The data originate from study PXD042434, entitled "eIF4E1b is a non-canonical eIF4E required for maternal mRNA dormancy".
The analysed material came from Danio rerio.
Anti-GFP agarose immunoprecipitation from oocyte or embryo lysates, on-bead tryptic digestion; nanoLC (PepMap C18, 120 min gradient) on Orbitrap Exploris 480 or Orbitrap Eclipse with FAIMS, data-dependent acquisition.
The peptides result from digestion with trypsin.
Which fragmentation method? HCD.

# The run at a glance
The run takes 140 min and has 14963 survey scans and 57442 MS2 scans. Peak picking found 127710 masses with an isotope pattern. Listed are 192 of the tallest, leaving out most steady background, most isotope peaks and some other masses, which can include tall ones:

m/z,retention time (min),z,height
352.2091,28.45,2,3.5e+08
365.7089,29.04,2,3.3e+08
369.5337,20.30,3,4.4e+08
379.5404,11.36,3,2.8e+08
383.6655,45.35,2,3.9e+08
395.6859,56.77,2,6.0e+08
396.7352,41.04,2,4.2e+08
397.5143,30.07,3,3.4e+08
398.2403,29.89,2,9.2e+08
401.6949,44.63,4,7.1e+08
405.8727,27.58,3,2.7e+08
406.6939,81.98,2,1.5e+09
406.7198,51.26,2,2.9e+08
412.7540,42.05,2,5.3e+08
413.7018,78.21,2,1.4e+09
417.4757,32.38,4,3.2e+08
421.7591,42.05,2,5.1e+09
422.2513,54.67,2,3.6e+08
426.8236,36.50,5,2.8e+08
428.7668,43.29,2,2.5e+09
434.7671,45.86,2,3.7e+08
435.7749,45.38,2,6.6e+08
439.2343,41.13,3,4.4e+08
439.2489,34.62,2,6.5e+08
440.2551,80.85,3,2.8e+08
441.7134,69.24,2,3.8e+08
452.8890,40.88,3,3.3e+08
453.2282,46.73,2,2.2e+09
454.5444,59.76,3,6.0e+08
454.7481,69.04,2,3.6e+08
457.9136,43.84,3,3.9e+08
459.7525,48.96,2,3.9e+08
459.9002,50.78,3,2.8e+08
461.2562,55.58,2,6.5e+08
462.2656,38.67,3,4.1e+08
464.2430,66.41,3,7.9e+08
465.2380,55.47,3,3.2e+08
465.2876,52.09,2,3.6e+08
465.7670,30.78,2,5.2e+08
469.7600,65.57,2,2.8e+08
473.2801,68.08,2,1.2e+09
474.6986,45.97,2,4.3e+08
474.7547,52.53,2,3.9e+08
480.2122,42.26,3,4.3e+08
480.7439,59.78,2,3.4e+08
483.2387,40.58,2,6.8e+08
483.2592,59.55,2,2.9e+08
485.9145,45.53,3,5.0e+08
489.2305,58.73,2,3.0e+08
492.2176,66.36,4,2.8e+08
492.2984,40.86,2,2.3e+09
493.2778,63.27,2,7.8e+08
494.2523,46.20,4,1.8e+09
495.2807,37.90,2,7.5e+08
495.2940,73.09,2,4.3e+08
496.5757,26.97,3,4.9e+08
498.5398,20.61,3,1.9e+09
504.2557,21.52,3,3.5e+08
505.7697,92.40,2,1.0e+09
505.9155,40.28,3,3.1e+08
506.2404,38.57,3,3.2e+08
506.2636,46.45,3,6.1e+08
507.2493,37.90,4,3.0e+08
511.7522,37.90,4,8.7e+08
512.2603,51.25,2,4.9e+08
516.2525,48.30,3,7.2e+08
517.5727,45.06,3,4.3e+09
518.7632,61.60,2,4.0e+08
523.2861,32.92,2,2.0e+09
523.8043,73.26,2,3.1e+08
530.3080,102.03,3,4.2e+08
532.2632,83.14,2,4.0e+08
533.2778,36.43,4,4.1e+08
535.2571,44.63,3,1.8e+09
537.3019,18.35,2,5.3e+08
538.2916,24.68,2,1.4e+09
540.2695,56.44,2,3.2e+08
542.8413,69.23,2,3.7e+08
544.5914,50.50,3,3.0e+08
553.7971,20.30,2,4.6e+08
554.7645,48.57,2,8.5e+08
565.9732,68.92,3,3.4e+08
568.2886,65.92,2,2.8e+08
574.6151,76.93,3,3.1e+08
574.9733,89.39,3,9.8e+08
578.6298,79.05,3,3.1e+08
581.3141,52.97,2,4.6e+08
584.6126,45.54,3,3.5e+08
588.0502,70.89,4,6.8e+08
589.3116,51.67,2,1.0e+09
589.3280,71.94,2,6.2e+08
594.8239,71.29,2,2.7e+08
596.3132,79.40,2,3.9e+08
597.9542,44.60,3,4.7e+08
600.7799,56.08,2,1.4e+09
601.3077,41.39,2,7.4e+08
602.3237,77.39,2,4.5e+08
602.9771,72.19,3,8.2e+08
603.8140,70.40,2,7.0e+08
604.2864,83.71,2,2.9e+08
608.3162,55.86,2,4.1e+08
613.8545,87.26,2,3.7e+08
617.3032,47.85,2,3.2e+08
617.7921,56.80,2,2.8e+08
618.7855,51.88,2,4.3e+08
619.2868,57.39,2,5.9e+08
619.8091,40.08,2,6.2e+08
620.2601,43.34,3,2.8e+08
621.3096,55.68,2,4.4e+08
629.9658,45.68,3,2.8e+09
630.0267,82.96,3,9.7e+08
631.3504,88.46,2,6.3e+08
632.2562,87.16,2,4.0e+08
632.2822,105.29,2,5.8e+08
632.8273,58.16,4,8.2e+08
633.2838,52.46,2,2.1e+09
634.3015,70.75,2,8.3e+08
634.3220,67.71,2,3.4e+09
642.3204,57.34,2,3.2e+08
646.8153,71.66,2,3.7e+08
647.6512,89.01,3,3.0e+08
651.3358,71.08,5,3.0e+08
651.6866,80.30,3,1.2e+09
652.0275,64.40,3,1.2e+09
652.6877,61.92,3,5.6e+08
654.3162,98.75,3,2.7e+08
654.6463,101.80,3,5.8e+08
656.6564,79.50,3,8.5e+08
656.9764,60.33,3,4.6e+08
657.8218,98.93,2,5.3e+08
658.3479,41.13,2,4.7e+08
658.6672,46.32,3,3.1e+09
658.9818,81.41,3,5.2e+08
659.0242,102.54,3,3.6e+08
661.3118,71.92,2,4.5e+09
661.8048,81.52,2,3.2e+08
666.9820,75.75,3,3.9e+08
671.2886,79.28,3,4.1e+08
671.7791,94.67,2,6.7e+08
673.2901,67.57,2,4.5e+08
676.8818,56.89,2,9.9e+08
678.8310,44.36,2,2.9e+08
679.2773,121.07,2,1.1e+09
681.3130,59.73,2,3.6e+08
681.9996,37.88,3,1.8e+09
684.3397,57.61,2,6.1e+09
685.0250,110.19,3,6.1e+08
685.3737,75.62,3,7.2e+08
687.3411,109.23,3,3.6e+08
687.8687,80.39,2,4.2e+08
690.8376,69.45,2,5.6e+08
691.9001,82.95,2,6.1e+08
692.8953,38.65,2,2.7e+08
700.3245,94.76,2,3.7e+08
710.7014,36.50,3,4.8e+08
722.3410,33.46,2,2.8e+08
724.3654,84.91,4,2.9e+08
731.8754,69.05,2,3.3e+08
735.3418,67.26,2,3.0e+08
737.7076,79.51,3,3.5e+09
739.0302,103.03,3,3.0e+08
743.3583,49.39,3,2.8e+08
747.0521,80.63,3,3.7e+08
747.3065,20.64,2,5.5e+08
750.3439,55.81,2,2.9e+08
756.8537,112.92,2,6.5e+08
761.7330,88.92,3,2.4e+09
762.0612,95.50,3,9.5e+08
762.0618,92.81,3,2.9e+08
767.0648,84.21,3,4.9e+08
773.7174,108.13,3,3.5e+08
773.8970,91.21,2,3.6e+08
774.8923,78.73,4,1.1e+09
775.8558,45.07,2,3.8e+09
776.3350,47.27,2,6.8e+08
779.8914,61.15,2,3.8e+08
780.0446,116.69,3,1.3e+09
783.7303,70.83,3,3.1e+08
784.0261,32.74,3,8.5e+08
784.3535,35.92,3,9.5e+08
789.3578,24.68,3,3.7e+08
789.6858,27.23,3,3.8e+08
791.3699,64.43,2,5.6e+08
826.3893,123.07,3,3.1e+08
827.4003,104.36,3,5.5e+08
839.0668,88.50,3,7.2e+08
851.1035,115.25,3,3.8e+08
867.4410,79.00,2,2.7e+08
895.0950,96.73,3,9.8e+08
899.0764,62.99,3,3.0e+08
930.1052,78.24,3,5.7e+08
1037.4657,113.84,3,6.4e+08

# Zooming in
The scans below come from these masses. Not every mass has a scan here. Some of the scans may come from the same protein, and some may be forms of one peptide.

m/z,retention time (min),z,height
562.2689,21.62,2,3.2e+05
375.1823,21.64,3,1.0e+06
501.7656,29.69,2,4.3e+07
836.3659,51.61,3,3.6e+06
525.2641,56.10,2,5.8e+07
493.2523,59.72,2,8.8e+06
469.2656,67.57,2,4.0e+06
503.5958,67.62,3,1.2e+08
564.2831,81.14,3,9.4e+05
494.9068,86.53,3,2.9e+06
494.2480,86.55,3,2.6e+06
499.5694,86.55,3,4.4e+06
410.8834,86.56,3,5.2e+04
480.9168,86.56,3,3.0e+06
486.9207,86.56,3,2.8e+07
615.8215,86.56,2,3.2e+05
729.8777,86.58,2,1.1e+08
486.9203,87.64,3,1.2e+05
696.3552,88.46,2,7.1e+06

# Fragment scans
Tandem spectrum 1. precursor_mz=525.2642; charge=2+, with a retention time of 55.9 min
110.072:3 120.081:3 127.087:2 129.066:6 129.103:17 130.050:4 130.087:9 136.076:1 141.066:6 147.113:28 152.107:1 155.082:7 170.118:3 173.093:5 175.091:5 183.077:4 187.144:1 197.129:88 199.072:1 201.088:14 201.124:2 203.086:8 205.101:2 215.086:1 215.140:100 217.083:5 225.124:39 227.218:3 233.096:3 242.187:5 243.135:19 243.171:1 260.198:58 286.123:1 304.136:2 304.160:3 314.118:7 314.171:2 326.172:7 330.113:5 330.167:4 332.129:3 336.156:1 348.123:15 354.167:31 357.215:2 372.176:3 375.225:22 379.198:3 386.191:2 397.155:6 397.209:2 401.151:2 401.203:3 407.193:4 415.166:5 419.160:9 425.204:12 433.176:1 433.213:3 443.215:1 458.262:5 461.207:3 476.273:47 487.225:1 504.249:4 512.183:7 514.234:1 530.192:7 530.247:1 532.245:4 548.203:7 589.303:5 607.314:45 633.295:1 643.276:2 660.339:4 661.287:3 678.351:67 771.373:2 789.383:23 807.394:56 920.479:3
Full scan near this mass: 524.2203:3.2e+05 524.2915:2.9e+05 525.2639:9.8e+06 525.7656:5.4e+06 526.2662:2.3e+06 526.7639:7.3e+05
Top candidate: ELEAMTDLK
Reliability: near certain
Ion assignments:
mz,ion
129.103,y1-H2O
130.087,y1-NH3
147.113,y1
173.093,internal-EA-CO
175.091,internal-AM-CO
183.077,internal-EA-H2O
199.072,internal-TD-H2O
201.088,internal-EA
203.086,internal-AM
205.101,internal-MT-CO
215.086,internal-MT-H2O
215.140,a2
217.083,internal-TD
225.124,b2-H2O
233.096,internal-MT
242.187,y2-H2O
243.135,b2
243.171,y2-NH3
260.198,y2
286.123,internal-AMT-H2O
304.136,internal-AMT
304.160,y5++
314.118,internal-EAM-H2O
314.171,internal-LEA
330.113,internal-MTD-H2O
330.167,internal-TDL
332.129,internal-EAM
348.123,internal-MTD
354.167,b3-H2O
357.215,y3-H2O
372.176,b3
375.225,y3
419.160,internal-AMTD
425.204,b4-H2O
433.176,internal-EAMT
443.215,b4
458.262,y4-H2O
461.207,internal-MTDL
476.273,y4
589.303,y5-H2O
607.314,y5
660.339,y6-H2O
678.351,y6
789.383,y7-H2O
807.394,y7
920.479,y8

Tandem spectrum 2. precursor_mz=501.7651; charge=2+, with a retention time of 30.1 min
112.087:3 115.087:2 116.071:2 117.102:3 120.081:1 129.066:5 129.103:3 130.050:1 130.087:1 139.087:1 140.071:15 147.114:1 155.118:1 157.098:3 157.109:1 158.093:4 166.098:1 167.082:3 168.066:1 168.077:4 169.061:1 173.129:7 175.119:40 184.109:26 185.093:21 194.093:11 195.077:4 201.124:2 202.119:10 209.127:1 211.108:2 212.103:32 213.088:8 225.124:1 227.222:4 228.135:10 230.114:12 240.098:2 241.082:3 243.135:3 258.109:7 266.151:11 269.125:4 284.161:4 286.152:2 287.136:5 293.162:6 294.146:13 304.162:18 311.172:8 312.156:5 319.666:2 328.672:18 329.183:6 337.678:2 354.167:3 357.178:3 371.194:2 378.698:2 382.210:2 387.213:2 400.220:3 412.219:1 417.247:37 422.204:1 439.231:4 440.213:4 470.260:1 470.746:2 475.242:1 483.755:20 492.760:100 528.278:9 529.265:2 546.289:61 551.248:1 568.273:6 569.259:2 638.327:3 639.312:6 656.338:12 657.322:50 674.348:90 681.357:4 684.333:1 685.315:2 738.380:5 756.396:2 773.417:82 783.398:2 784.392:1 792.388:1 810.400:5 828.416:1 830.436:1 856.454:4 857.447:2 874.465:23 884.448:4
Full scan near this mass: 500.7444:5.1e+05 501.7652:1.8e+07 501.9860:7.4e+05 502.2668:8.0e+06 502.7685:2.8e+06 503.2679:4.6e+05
Top candidate: QTVQELER
Reliability: near certain
Ion assignments:
mz,ion
112.087,imm. R-NH3
157.109,y1-H2O
158.093,y1-NH3
173.129,internal-TV-CO
175.119,y1
201.124,internal-TV
202.119,a2
212.103,b2-H2O
213.088,b2-NH3
225.124,internal-EL-H2O
228.135,internal-VQ
230.114,b2
240.098,internal-QE-H2O
243.135,internal-EL
258.109,internal-QE
286.152,y2-H2O
287.136,y2-NH3
304.162,y2
311.172,b3-H2O
312.156,b3-NH3
328.672,y5-H2O++
329.183,b3
337.678,y5++
357.178,internal-VQE
371.194,internal-QEL
378.698,y6-NH3++
387.213,y6++
400.220,y3-NH3
417.247,y3
439.231,b4-H2O
440.213,b4-NH3
470.260,internal-VQEL
492.760,p-H2O++
528.278,y4-H2O
529.265,y4-NH3
546.289,y4
568.273,b5-H2O
569.259,b5-NH3
656.338,y5-H2O
657.322,y5-NH3
674.348,y5
681.357,b6-H2O
756.396,y6-NH3
773.417,y6
810.400,b7-H2O
828.416,b7
856.454,y7-H2O
874.465,y7

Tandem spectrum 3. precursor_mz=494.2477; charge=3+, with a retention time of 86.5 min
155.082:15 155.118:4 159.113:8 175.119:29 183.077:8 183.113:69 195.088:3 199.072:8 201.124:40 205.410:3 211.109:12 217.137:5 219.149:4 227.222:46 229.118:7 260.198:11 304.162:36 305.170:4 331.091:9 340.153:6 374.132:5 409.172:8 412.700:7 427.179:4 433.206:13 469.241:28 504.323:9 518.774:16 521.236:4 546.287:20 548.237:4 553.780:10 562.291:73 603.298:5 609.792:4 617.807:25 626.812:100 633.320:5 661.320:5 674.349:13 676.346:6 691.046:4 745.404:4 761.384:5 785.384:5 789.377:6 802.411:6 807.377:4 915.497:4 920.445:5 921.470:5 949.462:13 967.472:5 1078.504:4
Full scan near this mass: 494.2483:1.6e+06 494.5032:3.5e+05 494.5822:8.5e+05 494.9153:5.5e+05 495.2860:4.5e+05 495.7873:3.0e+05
Top candidate: unknown

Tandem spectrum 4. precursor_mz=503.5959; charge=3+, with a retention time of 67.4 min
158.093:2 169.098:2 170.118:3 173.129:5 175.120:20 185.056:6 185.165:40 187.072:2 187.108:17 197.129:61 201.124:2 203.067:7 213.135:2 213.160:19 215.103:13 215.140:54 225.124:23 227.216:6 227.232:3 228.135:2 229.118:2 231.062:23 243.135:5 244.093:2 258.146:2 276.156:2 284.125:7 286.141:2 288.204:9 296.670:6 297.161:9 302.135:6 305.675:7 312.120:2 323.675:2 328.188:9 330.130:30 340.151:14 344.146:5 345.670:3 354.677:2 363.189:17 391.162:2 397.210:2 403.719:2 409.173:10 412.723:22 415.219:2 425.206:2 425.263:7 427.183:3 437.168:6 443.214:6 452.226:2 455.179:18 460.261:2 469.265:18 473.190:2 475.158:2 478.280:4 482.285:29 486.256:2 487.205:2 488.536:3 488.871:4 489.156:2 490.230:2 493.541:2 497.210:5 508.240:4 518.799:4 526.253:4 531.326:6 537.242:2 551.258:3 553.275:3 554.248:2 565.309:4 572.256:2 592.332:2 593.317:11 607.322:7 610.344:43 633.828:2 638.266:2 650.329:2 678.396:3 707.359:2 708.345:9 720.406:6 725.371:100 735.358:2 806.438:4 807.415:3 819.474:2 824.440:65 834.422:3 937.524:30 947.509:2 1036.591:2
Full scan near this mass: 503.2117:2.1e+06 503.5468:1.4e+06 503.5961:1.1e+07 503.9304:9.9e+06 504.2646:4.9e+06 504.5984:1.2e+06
Top candidate: ELDDVLVDQGHLR
Reliability: near certain
Ion assignments:
mz,ion
158.093,y1-NH3
175.120,y1
185.165,internal-VL-CO
187.108,internal-DV-CO
201.124,internal-LD-CO
203.067,internal-DD-CO
213.135,y3++
213.160,internal-VL
215.103,internal-DV
215.140,a2
225.124,b2-H2O
229.118,internal-LD
231.062,internal-DD
243.135,b2
244.093,internal-DQ
288.204,y2
297.161,y5-NH3++
305.675,y5++
328.188,internal-DVL
330.130,internal-DDV
340.151,b3-H2O
344.146,internal-LDD
354.677,y6-NH3++
363.189,y6++
403.719,y7-H2O++
412.723,y7++
425.263,y3
443.214,internal-LDDV
455.179,b4-H2O
460.261,y8-H2O++
469.265,y8++
473.190,b4
482.285,y4
518.799,y9++
554.248,b5-H2O
572.256,b5
593.317,y5-NH3
610.344,y5
633.828,y11++
707.359,y6-H2O
708.345,y6-NH3
725.371,y6
807.415,y7-NH3
824.440,y7
937.524,y8
1036.591,y9

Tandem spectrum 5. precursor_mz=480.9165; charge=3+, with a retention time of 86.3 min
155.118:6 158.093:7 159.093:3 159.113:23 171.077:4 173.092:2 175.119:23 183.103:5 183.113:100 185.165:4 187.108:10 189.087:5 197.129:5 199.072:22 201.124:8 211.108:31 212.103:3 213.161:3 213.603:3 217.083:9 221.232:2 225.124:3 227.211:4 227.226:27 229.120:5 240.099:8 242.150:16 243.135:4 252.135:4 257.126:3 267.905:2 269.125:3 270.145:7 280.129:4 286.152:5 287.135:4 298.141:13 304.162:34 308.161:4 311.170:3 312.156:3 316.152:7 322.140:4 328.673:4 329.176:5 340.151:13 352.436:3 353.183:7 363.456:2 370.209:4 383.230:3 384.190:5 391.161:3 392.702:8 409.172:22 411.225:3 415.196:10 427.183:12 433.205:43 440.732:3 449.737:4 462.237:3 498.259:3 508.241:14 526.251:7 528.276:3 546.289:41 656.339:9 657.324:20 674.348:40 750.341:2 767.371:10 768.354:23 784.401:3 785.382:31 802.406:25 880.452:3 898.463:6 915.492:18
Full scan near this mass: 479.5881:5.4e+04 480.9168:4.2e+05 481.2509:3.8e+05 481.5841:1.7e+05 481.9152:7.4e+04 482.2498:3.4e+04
Top candidate: E[-18.0106]VESVLQQLEER
Reliability: toss-up
Also possible: EVE[-18.0106]SVLQQLEER [toss-up]; EVES[-18.0106]VLQQLEER [long shot]
The doubt is over which residue is modified.
Ion assignments (best match):
mz,ion
158.093,y1-NH3
159.113,internal-SV-CO
175.119,y1
183.113,a2
185.165,internal-VL-CO
187.108,internal-SV
189.087,internal-ES-CO
199.072,internal-ES-H2O
201.124,internal-VE-CO
211.108,b2
213.161,internal-VL
217.083,internal-ES
225.124,internal-LE-H2O
229.120,internal-VE
242.150,internal-LQ
243.135,internal-LE
257.126,internal-QQ
286.152,y2-H2O
287.135,y2-NH3
298.141,internal-VES-H2O
304.162,y2
312.156,a3
316.152,internal-VES
322.140,b3-H2O
328.673,y5-H2O++
340.151,b3
370.209,internal-LQQ
392.702,y6-H2O++
409.172,b4-H2O
415.196,y3-H2O
427.183,b4
433.205,y3
449.737,y7-NH3++
498.259,a5
508.241,b5-H2O
526.251,b5
528.276,y4-H2O
546.289,y4
656.339,y5-H2O
657.324,y5-NH3
674.348,y5
784.401,y6-H2O
785.382,y6-NH3
802.406,y6
898.463,y7-NH3
915.492,y7

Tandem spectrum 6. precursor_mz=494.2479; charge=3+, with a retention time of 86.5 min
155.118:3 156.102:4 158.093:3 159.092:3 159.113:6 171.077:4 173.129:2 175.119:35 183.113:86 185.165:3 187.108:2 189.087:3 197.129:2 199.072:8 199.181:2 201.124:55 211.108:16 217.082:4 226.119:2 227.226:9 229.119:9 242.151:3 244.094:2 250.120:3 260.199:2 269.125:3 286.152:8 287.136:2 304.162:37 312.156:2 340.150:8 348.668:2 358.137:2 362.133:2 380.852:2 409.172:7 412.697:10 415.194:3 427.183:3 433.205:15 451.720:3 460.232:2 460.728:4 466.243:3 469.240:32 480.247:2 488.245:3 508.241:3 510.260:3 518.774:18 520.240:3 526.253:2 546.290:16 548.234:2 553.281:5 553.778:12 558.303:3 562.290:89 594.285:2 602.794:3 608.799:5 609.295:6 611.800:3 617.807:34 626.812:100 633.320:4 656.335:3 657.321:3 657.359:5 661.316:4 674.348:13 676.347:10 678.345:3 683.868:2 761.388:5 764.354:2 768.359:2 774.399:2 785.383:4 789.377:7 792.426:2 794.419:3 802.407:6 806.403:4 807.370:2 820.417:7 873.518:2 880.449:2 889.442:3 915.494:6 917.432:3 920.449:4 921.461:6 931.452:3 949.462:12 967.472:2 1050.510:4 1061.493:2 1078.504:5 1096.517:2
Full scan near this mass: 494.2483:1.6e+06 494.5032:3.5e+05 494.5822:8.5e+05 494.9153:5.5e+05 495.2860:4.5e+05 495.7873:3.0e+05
Top candidate: no confident match

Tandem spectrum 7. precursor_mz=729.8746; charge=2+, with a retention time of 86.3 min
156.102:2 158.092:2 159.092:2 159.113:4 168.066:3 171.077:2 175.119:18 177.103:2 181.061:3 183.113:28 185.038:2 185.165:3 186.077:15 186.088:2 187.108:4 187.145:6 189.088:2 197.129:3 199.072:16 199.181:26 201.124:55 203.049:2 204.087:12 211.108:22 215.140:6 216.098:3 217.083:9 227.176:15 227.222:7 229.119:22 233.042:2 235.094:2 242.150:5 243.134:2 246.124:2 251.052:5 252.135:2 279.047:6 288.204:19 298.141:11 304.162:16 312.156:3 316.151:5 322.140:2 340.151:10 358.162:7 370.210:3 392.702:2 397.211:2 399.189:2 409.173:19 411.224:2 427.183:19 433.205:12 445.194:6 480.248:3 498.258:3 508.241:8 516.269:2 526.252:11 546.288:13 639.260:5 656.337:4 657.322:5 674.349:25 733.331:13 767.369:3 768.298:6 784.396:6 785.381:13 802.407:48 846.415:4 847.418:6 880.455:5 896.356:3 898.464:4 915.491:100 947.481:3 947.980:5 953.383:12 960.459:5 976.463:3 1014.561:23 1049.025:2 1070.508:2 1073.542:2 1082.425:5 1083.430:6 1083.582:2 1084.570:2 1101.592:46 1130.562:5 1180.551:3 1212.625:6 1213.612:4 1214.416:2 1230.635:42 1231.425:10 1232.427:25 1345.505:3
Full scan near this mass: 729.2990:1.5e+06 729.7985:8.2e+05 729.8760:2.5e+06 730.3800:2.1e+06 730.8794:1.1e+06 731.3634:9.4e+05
Top candidate: EVESVLQQLEER
Reliability: near certain
Ion assignments:
mz,ion
158.092,y1-NH3
159.113,internal-SV-CO
175.119,y1
187.108,internal-SV
189.088,internal-ES-CO
199.072,internal-ES-H2O
201.124,a2
211.108,b2-H2O
215.140,internal-LE-CO
217.083,internal-ES
229.119,b2
242.150,internal-LQ
243.134,internal-LE
298.141,internal-VES-H2O
304.162,y2
316.151,internal-VES
340.151,b3-H2O
358.162,b3
370.210,internal-LQQ
392.702,y6-H2O++
427.183,b4-H2O
433.205,y3
445.194,b4
526.252,b5-H2O
546.288,y4
656.337,y5-H2O
657.322,y5-NH3
674.349,y5
784.396,y6-H2O
785.381,y6-NH3
802.407,y6
898.464,y7-NH3
915.491,y7
1014.561,y8
1083.582,y9-H2O
1084.570,y9-NH3
1101.592,y9
1212.625,y10-H2O
1213.612,y10-NH3
1230.635,y10

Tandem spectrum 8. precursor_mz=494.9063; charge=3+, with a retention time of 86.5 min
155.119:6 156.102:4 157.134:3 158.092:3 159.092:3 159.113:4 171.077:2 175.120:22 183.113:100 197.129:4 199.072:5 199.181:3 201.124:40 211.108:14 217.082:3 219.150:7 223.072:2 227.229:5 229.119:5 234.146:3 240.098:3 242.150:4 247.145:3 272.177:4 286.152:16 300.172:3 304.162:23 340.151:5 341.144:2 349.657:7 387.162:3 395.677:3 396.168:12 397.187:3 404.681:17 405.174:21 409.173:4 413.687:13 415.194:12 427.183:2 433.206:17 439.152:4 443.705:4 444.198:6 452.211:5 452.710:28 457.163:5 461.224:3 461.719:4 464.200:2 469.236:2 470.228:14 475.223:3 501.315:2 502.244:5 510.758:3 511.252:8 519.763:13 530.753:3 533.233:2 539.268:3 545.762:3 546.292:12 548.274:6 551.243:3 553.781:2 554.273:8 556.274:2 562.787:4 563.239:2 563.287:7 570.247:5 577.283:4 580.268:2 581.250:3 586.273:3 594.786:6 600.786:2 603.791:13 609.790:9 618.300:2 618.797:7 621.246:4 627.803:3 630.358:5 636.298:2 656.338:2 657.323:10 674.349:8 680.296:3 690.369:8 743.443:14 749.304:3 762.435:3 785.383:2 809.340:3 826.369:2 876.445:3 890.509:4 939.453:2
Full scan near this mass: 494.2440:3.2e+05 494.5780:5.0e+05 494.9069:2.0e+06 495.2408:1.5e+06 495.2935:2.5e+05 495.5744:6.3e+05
Compared with scan 7, this peptide measures about 23.96 Da heavier. The peaks in common include scan 7's b2, y1 and y2. Shifted by that mass: scan 7's y3 to 457.163, y4 to 570.247, y6 to 826.369, y7 to 939.453.
Top candidate: EVESVLQQLEER, carrying an aluminium ion in place of three protons (+23.958 Da) at an undetermined site
Reliability: very likely
Ion assignments:
mz,ion
158.092,y1-NH3
175.120,y1
201.124,a2
211.108,b2-H2O
229.119,b2
286.152,y2-H2O
304.162,y2
340.151,b3-H2O
341.144,y5-NH3++
349.657,y5++
404.681,y6-H2O++
405.174,y6-NH3++
413.687,y6++
427.183,b4-H2O
439.152,y3-H2O
457.163,y3
461.224,y7-H2O++
461.719,y7-NH3++
470.228,y7++
510.758,y8-H2O++
511.252,y8-NH3++
519.763,y8++
554.273,y9-H2O++
570.247,y4
618.797,y10-H2O++
627.803,y10++
680.296,y5-H2O
809.340,y6-NH3
826.369,y6
939.453,y7

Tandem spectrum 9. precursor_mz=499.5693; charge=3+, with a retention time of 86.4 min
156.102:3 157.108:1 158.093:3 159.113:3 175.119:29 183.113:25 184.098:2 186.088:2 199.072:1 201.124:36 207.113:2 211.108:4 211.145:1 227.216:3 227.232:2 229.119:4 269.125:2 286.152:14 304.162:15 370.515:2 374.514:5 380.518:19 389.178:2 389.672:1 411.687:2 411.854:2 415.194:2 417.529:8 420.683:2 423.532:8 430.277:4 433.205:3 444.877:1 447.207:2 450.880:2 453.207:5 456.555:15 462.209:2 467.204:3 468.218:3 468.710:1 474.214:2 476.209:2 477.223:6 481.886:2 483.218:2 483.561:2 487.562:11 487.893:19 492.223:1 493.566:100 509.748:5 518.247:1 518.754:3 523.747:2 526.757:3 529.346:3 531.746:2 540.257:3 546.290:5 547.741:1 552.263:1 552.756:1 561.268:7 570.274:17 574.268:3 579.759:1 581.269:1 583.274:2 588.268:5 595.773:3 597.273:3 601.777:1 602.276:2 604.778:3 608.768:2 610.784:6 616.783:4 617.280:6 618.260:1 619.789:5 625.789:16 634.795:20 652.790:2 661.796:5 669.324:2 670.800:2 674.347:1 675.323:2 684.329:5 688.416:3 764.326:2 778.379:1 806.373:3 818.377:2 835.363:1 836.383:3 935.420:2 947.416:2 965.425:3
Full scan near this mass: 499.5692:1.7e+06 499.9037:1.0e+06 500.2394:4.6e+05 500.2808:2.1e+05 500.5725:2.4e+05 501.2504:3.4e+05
Top candidate: not identified

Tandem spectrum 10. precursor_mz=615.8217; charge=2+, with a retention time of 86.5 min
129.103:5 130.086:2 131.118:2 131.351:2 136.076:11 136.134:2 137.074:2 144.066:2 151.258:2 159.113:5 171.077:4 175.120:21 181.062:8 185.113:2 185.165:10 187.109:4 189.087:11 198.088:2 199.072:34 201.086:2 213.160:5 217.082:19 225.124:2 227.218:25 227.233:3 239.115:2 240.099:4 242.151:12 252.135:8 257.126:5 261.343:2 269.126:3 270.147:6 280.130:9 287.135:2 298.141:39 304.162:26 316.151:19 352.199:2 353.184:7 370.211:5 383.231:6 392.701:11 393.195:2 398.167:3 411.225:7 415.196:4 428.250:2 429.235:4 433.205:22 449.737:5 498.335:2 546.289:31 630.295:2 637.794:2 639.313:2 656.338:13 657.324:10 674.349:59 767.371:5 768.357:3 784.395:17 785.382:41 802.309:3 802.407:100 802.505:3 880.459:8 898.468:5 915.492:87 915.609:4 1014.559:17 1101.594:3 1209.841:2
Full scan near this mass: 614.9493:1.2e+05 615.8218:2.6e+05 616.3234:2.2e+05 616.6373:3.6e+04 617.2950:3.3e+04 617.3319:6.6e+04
Against scan 7, the neutral mass is about 228.11 Da lighter. The two peak together, so the shorter may have broken off the longer in the ion source. Recurring here: that scan's y2, y3, y4, y5, y6, y7, y8 and y9. Shifted by that mass: that scan's b4 to 217.082 (b2 here).
Top candidate: ESVLQQLEER
Reliability: near certain
Ion assignments:
mz,ion
159.113,internal-SV-CO
175.120,y1
185.165,internal-VL-CO
187.109,internal-SV
189.087,a2
199.072,b2-H2O
213.160,internal-VL
217.082,b2
242.151,internal-LQ
257.126,internal-QQ
287.135,y2-NH3
298.141,b3-H2O
304.162,y2
316.151,b3
370.211,internal-LQQ
392.701,y6-H2O++
393.195,y6-NH3++
411.225,b4-H2O
415.196,y3-H2O
428.250,internal-SVLQ
429.235,b4
433.205,y3
449.737,y7-NH3++
546.289,y4
656.338,y5-H2O
657.324,y5-NH3
674.349,y5
784.395,y6-H2O
785.382,y6-NH3
802.407,y6
898.468,y7-NH3
915.492,y7
1014.559,y8
1101.594,y9

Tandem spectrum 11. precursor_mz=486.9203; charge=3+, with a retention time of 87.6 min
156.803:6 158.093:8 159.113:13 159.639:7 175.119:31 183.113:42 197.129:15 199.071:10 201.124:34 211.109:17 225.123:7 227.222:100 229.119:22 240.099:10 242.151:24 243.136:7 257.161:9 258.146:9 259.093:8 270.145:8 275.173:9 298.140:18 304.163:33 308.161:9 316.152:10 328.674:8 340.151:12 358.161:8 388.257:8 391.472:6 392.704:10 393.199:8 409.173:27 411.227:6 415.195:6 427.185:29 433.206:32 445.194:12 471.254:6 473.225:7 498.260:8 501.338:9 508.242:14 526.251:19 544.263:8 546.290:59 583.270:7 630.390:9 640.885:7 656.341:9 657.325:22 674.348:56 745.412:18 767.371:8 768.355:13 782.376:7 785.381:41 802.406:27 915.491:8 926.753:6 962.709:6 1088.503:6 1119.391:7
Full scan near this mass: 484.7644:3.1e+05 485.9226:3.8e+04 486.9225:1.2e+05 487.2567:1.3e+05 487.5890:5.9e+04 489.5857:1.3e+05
Same neutral mass as scan 7, in a different charge state. Recurring here: that scan's b4, y1, y2, y3, y4, y5, y6 and y7.
Top candidate: EVESVLQQLEER
Reliability: near certain
Ion assignments:
mz,ion
158.093,y1-NH3
175.119,y1
201.124,a2
211.109,b2-H2O
225.123,internal-LE-H2O
229.119,b2
242.151,internal-LQ
243.136,internal-LE
259.093,internal-EE
298.140,internal-VES-H2O
304.163,y2
316.152,internal-VES
328.674,y5-H2O++
340.151,b3-H2O
358.161,b3
392.704,y6-H2O++
415.195,y3-H2O
427.185,b4-H2O
433.206,y3
445.194,b4
526.251,b5-H2O
544.263,b5
546.290,y4
656.341,y5-H2O
657.325,y5-NH3
674.348,y5
785.381,y6-NH3
802.406,y6
915.491,y7

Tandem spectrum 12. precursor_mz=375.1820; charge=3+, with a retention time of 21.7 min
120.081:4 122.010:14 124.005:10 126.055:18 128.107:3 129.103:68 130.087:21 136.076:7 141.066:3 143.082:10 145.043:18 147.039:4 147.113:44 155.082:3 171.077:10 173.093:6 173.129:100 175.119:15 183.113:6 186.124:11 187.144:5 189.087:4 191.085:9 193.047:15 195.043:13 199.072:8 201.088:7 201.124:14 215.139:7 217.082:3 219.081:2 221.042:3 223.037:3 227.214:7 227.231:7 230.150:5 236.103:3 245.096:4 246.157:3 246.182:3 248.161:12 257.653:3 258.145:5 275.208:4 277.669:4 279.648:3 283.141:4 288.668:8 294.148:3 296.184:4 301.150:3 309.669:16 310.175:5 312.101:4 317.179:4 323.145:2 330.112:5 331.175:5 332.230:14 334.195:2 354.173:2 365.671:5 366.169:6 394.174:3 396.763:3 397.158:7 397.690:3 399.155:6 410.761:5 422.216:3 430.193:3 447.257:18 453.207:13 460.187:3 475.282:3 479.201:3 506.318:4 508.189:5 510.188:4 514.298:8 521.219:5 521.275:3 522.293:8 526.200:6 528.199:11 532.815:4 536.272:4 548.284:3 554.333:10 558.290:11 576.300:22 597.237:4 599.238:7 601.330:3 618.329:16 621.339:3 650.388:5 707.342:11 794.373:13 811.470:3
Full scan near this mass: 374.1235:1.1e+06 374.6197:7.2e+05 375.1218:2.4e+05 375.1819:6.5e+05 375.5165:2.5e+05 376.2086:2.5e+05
Top candidate: SLESMEDGKK
Reliability: near certain
Ion assignments:
mz,ion
129.103,y1-H2O
130.087,y1-NH3
147.113,y1
173.129,a2
183.113,b2-H2O
201.124,b2
275.208,y2
279.648,y5-H2O++
301.150,internal-DGK
332.230,y3
354.173,y6++
397.690,y7++
430.193,internal-EDGK
447.257,y4
453.207,y8-H2O++
558.290,y5-H2O
576.300,y5
707.342,y6
794.373,y7

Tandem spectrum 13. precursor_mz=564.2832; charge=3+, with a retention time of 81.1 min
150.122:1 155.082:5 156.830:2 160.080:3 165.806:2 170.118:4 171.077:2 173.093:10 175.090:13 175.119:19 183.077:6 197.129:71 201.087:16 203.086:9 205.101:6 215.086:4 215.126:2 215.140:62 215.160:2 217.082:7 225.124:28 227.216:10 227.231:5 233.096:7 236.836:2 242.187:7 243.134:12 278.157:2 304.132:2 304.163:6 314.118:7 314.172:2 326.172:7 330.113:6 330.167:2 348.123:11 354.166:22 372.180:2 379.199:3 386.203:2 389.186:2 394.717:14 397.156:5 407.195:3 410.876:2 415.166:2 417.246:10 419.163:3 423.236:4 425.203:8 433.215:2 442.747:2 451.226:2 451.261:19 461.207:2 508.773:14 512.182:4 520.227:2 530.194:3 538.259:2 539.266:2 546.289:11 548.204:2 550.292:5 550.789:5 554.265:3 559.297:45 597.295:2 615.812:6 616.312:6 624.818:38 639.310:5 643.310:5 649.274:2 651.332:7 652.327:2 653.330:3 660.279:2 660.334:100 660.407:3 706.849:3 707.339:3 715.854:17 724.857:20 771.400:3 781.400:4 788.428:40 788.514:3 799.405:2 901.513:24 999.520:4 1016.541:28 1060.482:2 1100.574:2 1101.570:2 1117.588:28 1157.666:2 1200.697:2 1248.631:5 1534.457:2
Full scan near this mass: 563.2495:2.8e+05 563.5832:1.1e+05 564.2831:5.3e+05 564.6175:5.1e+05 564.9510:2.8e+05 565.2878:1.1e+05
Compared with scan 1, this peptide measures about 641.31 Da heavier. The peaks in common include scan 1's b2 and b3. Shifted by that mass: that scan's y1 to 788.428 (y6 here), y2 to 901.513 (y7 here), y3 to 1016.541 (y8 here), y4 to 1117.588 (y9 here), y5 to 1248.631 (y10 here).
Top candidate: ELEAMTDLKNELER
Reliability: near certain
Ion assignments:
mz,ion
173.093,internal-EA-CO
175.090,internal-AM-CO
175.119,y1
183.077,internal-EA-H2O
201.087,internal-EA
203.086,internal-AM
205.101,internal-MT-CO
215.086,internal-MT-H2O
215.140,a2
217.082,internal-TD
225.124,b2-H2O
233.096,internal-MT
242.187,internal-LK
243.134,b2
304.132,internal-AMT
304.163,y2
314.172,internal-LEA
330.113,internal-MTD-H2O
330.167,internal-TDL
348.123,internal-MTD
354.166,b3-H2O
372.180,b3
386.203,y6-NH3++
394.717,y6++
417.246,y3
419.163,internal-AMTD
425.203,b4-H2O
442.747,y7-NH3++
451.261,y7++
461.207,internal-MTDL
508.773,y8++
546.289,y4
550.292,y9-H2O++
550.789,y9-NH3++
559.297,y9++
615.812,y10-H2O++
616.312,y10-H2O++ isotope
624.818,y10++
643.310,y5-NH3
651.332,y11-H2O++
660.334,y5
715.854,y12-H2O++
724.857,y12++
771.400,y6-NH3
781.400,y13++
788.428,y6
901.513,y7
999.520,y8-NH3
1016.541,y8
1117.588,y9
1248.631,y10

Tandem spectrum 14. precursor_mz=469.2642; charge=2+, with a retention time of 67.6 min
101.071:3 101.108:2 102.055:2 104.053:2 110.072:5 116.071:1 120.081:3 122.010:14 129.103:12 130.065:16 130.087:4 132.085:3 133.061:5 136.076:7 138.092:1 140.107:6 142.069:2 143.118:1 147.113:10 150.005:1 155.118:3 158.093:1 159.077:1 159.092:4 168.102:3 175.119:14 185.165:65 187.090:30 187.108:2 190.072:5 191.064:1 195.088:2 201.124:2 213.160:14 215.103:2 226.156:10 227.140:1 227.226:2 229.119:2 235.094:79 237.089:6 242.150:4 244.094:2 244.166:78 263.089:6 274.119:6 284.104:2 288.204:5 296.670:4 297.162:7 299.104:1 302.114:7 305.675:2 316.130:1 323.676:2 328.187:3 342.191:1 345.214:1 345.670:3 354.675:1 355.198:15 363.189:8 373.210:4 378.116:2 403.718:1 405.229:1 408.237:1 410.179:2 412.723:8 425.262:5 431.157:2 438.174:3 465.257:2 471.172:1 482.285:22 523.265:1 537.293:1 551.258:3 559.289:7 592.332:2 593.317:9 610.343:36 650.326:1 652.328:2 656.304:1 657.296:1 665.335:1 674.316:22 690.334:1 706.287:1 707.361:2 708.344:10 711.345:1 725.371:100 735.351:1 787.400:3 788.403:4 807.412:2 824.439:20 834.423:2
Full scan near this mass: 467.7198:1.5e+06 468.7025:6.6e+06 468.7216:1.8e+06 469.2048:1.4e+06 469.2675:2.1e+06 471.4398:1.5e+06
Compared with scan 4, the neutral mass is about 571.25 Da lighter. Shared peaks include scan 4's y3, y4, y5, y5++, y6, y6++, y7 and y7++.
Top candidate: LVDQGHLR
Reliability: near certain
Ion assignments:
mz,ion
101.071,imm. Q
110.072,imm. H
158.093,y1-NH3
175.119,y1
185.165,a2
187.108,internal-VD-CO
195.088,internal-GH
213.160,b2
215.103,internal-VD
244.094,internal-DQ
288.204,y2
297.162,y5-NH3++
305.675,y5++
328.187,b3
354.675,y6-NH3++
363.189,y6++
403.718,y7-H2O++
408.237,y3-NH3
412.723,y7++
425.262,y3
438.174,internal-DQGH
465.257,y4-NH3
482.285,y4
593.317,y5-NH3
610.343,y5
650.326,b6
707.361,y6-H2O
708.344,y6-NH3
725.371,y6
807.412,y7-NH3
824.439,y7

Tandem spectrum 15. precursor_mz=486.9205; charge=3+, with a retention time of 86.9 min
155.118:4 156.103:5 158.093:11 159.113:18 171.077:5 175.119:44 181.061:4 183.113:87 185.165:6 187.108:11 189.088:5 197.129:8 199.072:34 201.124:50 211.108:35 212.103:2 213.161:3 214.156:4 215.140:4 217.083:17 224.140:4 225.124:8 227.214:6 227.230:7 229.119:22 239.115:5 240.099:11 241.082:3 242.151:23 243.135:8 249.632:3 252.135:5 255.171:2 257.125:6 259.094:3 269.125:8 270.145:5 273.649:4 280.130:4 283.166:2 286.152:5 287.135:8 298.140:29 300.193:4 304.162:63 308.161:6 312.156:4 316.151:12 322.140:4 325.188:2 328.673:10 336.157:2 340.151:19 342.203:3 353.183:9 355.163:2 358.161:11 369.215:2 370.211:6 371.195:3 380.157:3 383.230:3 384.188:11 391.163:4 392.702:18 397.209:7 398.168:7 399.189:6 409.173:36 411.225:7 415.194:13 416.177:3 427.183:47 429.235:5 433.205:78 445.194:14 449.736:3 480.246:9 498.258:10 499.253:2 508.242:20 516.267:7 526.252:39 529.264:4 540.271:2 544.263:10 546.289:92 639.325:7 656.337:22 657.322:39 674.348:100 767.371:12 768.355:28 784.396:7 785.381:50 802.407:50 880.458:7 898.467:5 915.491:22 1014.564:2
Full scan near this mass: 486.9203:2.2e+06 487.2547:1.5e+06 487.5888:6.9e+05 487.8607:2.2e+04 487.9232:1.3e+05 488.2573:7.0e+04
The same precursor as scan 11. Shared peaks include scan 11's b5, y1, y2, y3, y4, y5, y6 and y7.
Top candidate: EVESVLQQLEER
Reliability: near certain
Ion assignments:
mz,ion
158.093,y1-NH3
159.113,internal-SV-CO
175.119,y1
185.165,internal-VL-CO
187.108,internal-SV
189.088,internal-ES-CO
199.072,internal-ES-H2O
201.124,a2
211.108,b2-H2O
213.161,internal-VL
214.156,internal-LQ-CO
215.140,internal-LE-CO
217.083,internal-ES
225.124,internal-LE-H2O
229.119,b2
241.082,internal-EE-H2O
242.151,internal-LQ
243.135,internal-LE
257.125,internal-QQ
259.094,internal-EE
273.649,y4++
286.152,y2-H2O
287.135,y2-NH3
298.140,internal-VES-H2O
300.193,internal-SVL
304.162,y2
316.151,internal-VES
328.673,y5-H2O++
340.151,b3-H2O
353.183,internal-QLE-H2O
358.161,b3
370.211,internal-LQQ
371.195,internal-QLE
392.702,y6-H2O++
415.194,y3-H2O
416.177,y3-NH3
427.183,b4-H2O
429.235,internal-ESVL
433.205,y3
445.194,b4
449.736,y7-NH3++
499.253,internal-QQLE
516.267,a5
526.252,b5-H2O
529.264,y4-NH3
544.263,b5
546.289,y4
656.337,y5-H2O
657.322,y5-NH3
674.348,y5
784.396,y6-H2O
785.381,y6-NH3
802.407,y6
898.467,y7-NH3
915.491,y7
1014.564,y8

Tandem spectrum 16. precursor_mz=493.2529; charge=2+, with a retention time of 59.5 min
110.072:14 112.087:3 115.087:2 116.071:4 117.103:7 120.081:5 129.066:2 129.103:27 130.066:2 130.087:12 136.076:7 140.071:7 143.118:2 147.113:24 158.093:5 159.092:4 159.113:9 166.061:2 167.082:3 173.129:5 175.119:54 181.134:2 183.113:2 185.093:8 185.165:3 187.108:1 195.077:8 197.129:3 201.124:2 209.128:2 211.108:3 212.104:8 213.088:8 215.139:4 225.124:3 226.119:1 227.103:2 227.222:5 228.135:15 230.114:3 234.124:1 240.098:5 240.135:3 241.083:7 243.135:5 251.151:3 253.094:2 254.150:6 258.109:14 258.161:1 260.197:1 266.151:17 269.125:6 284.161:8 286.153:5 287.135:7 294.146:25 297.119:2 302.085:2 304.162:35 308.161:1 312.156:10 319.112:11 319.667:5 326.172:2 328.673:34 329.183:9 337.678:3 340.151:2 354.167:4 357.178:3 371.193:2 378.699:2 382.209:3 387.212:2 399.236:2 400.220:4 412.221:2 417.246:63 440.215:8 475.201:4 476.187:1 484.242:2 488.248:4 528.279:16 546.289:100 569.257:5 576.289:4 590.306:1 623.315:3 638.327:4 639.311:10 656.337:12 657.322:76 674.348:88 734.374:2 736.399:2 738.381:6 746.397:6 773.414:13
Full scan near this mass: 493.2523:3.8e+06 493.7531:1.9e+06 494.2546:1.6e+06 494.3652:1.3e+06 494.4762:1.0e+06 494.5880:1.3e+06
Relative to scan 2, the neutral mass is about 17.02 Da lighter. Shared peaks include that scan's y1, y2, y3, y4, y5, y5++, y6 and y6++. Shifted by that mass: scan 2's b2 to 213.088, b3 to 312.156.
Top candidate: [-17.0265]-QTVQELER
Reliability: near certain
Ion assignments:
mz,ion
112.087,imm. R-NH3
158.093,y1-NH3
173.129,internal-TV-CO
175.119,y1
183.113,internal-TV-H2O
185.093,a2
195.077,b2-H2O
201.124,internal-TV
213.088,b2
215.139,internal-EL-CO
225.124,internal-EL-H2O
228.135,internal-VQ
230.114,internal-QE-CO
240.098,internal-QE-H2O
243.135,internal-EL
258.109,internal-QE
284.161,a3
286.153,y2-H2O
287.135,y2-NH3
294.146,b3-H2O
304.162,y2
312.156,b3
328.673,y5-H2O++
329.183,internal-TVQ
337.678,y5++
357.178,internal-VQE
371.193,internal-QEL
378.699,y6-NH3++
387.212,y6++
399.236,y3-H2O
400.220,y3-NH3
412.221,a4
417.246,y3
440.215,b4
484.242,p-H2O++
528.279,y4-H2O
546.289,y4
569.257,b5
656.337,y5-H2O
657.322,y5-NH3
674.348,y5
773.414,y6

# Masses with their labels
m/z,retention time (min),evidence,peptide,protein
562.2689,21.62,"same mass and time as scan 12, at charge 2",SLESMEDGKK,myh9a
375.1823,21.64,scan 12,SLESMEDGKK,myh9a
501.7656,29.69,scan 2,QTVQELER,myh9a
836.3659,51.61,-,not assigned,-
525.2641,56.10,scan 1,ELEAMTDLK,myh9a
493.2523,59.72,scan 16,[-17.0265]-QTVQELER,myh9a
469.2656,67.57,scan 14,LVDQGHLR,myh9a
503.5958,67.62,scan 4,ELDDVLVDQGHLR,myh9a
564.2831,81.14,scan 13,ELEAMTDLKNELER,myh9a
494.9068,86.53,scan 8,"EVESVLQQLEER, carrying an aluminium ion in place of three protons (+23.958 Da) at an undetermined site",myh9a
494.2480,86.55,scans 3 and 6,not assigned,-
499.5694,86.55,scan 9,not assigned,-
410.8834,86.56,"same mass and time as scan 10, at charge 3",ESVLQQLEER,myh9a
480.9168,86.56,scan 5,E[-18.0106]VESVLQQLEER (site uncertain),myh9a
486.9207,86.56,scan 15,EVESVLQQLEER,myh9a
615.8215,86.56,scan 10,ESVLQQLEER,myh9a
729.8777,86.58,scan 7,EVESVLQQLEER,myh9a
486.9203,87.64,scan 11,EVESVLQQLEER,myh9a
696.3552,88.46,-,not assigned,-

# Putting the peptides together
- Scans 1, 2, 4, 5, 7, 8, 10, 11, 12, 13, 14, 15 and 16: 8 peptides of Myosin-9a isoform X1 (myh9a, A0A8M2BD16). These scans cover residues 1383-1392, 1397-1408, 1425-1445 and 1488-1501 of its 1961 residues.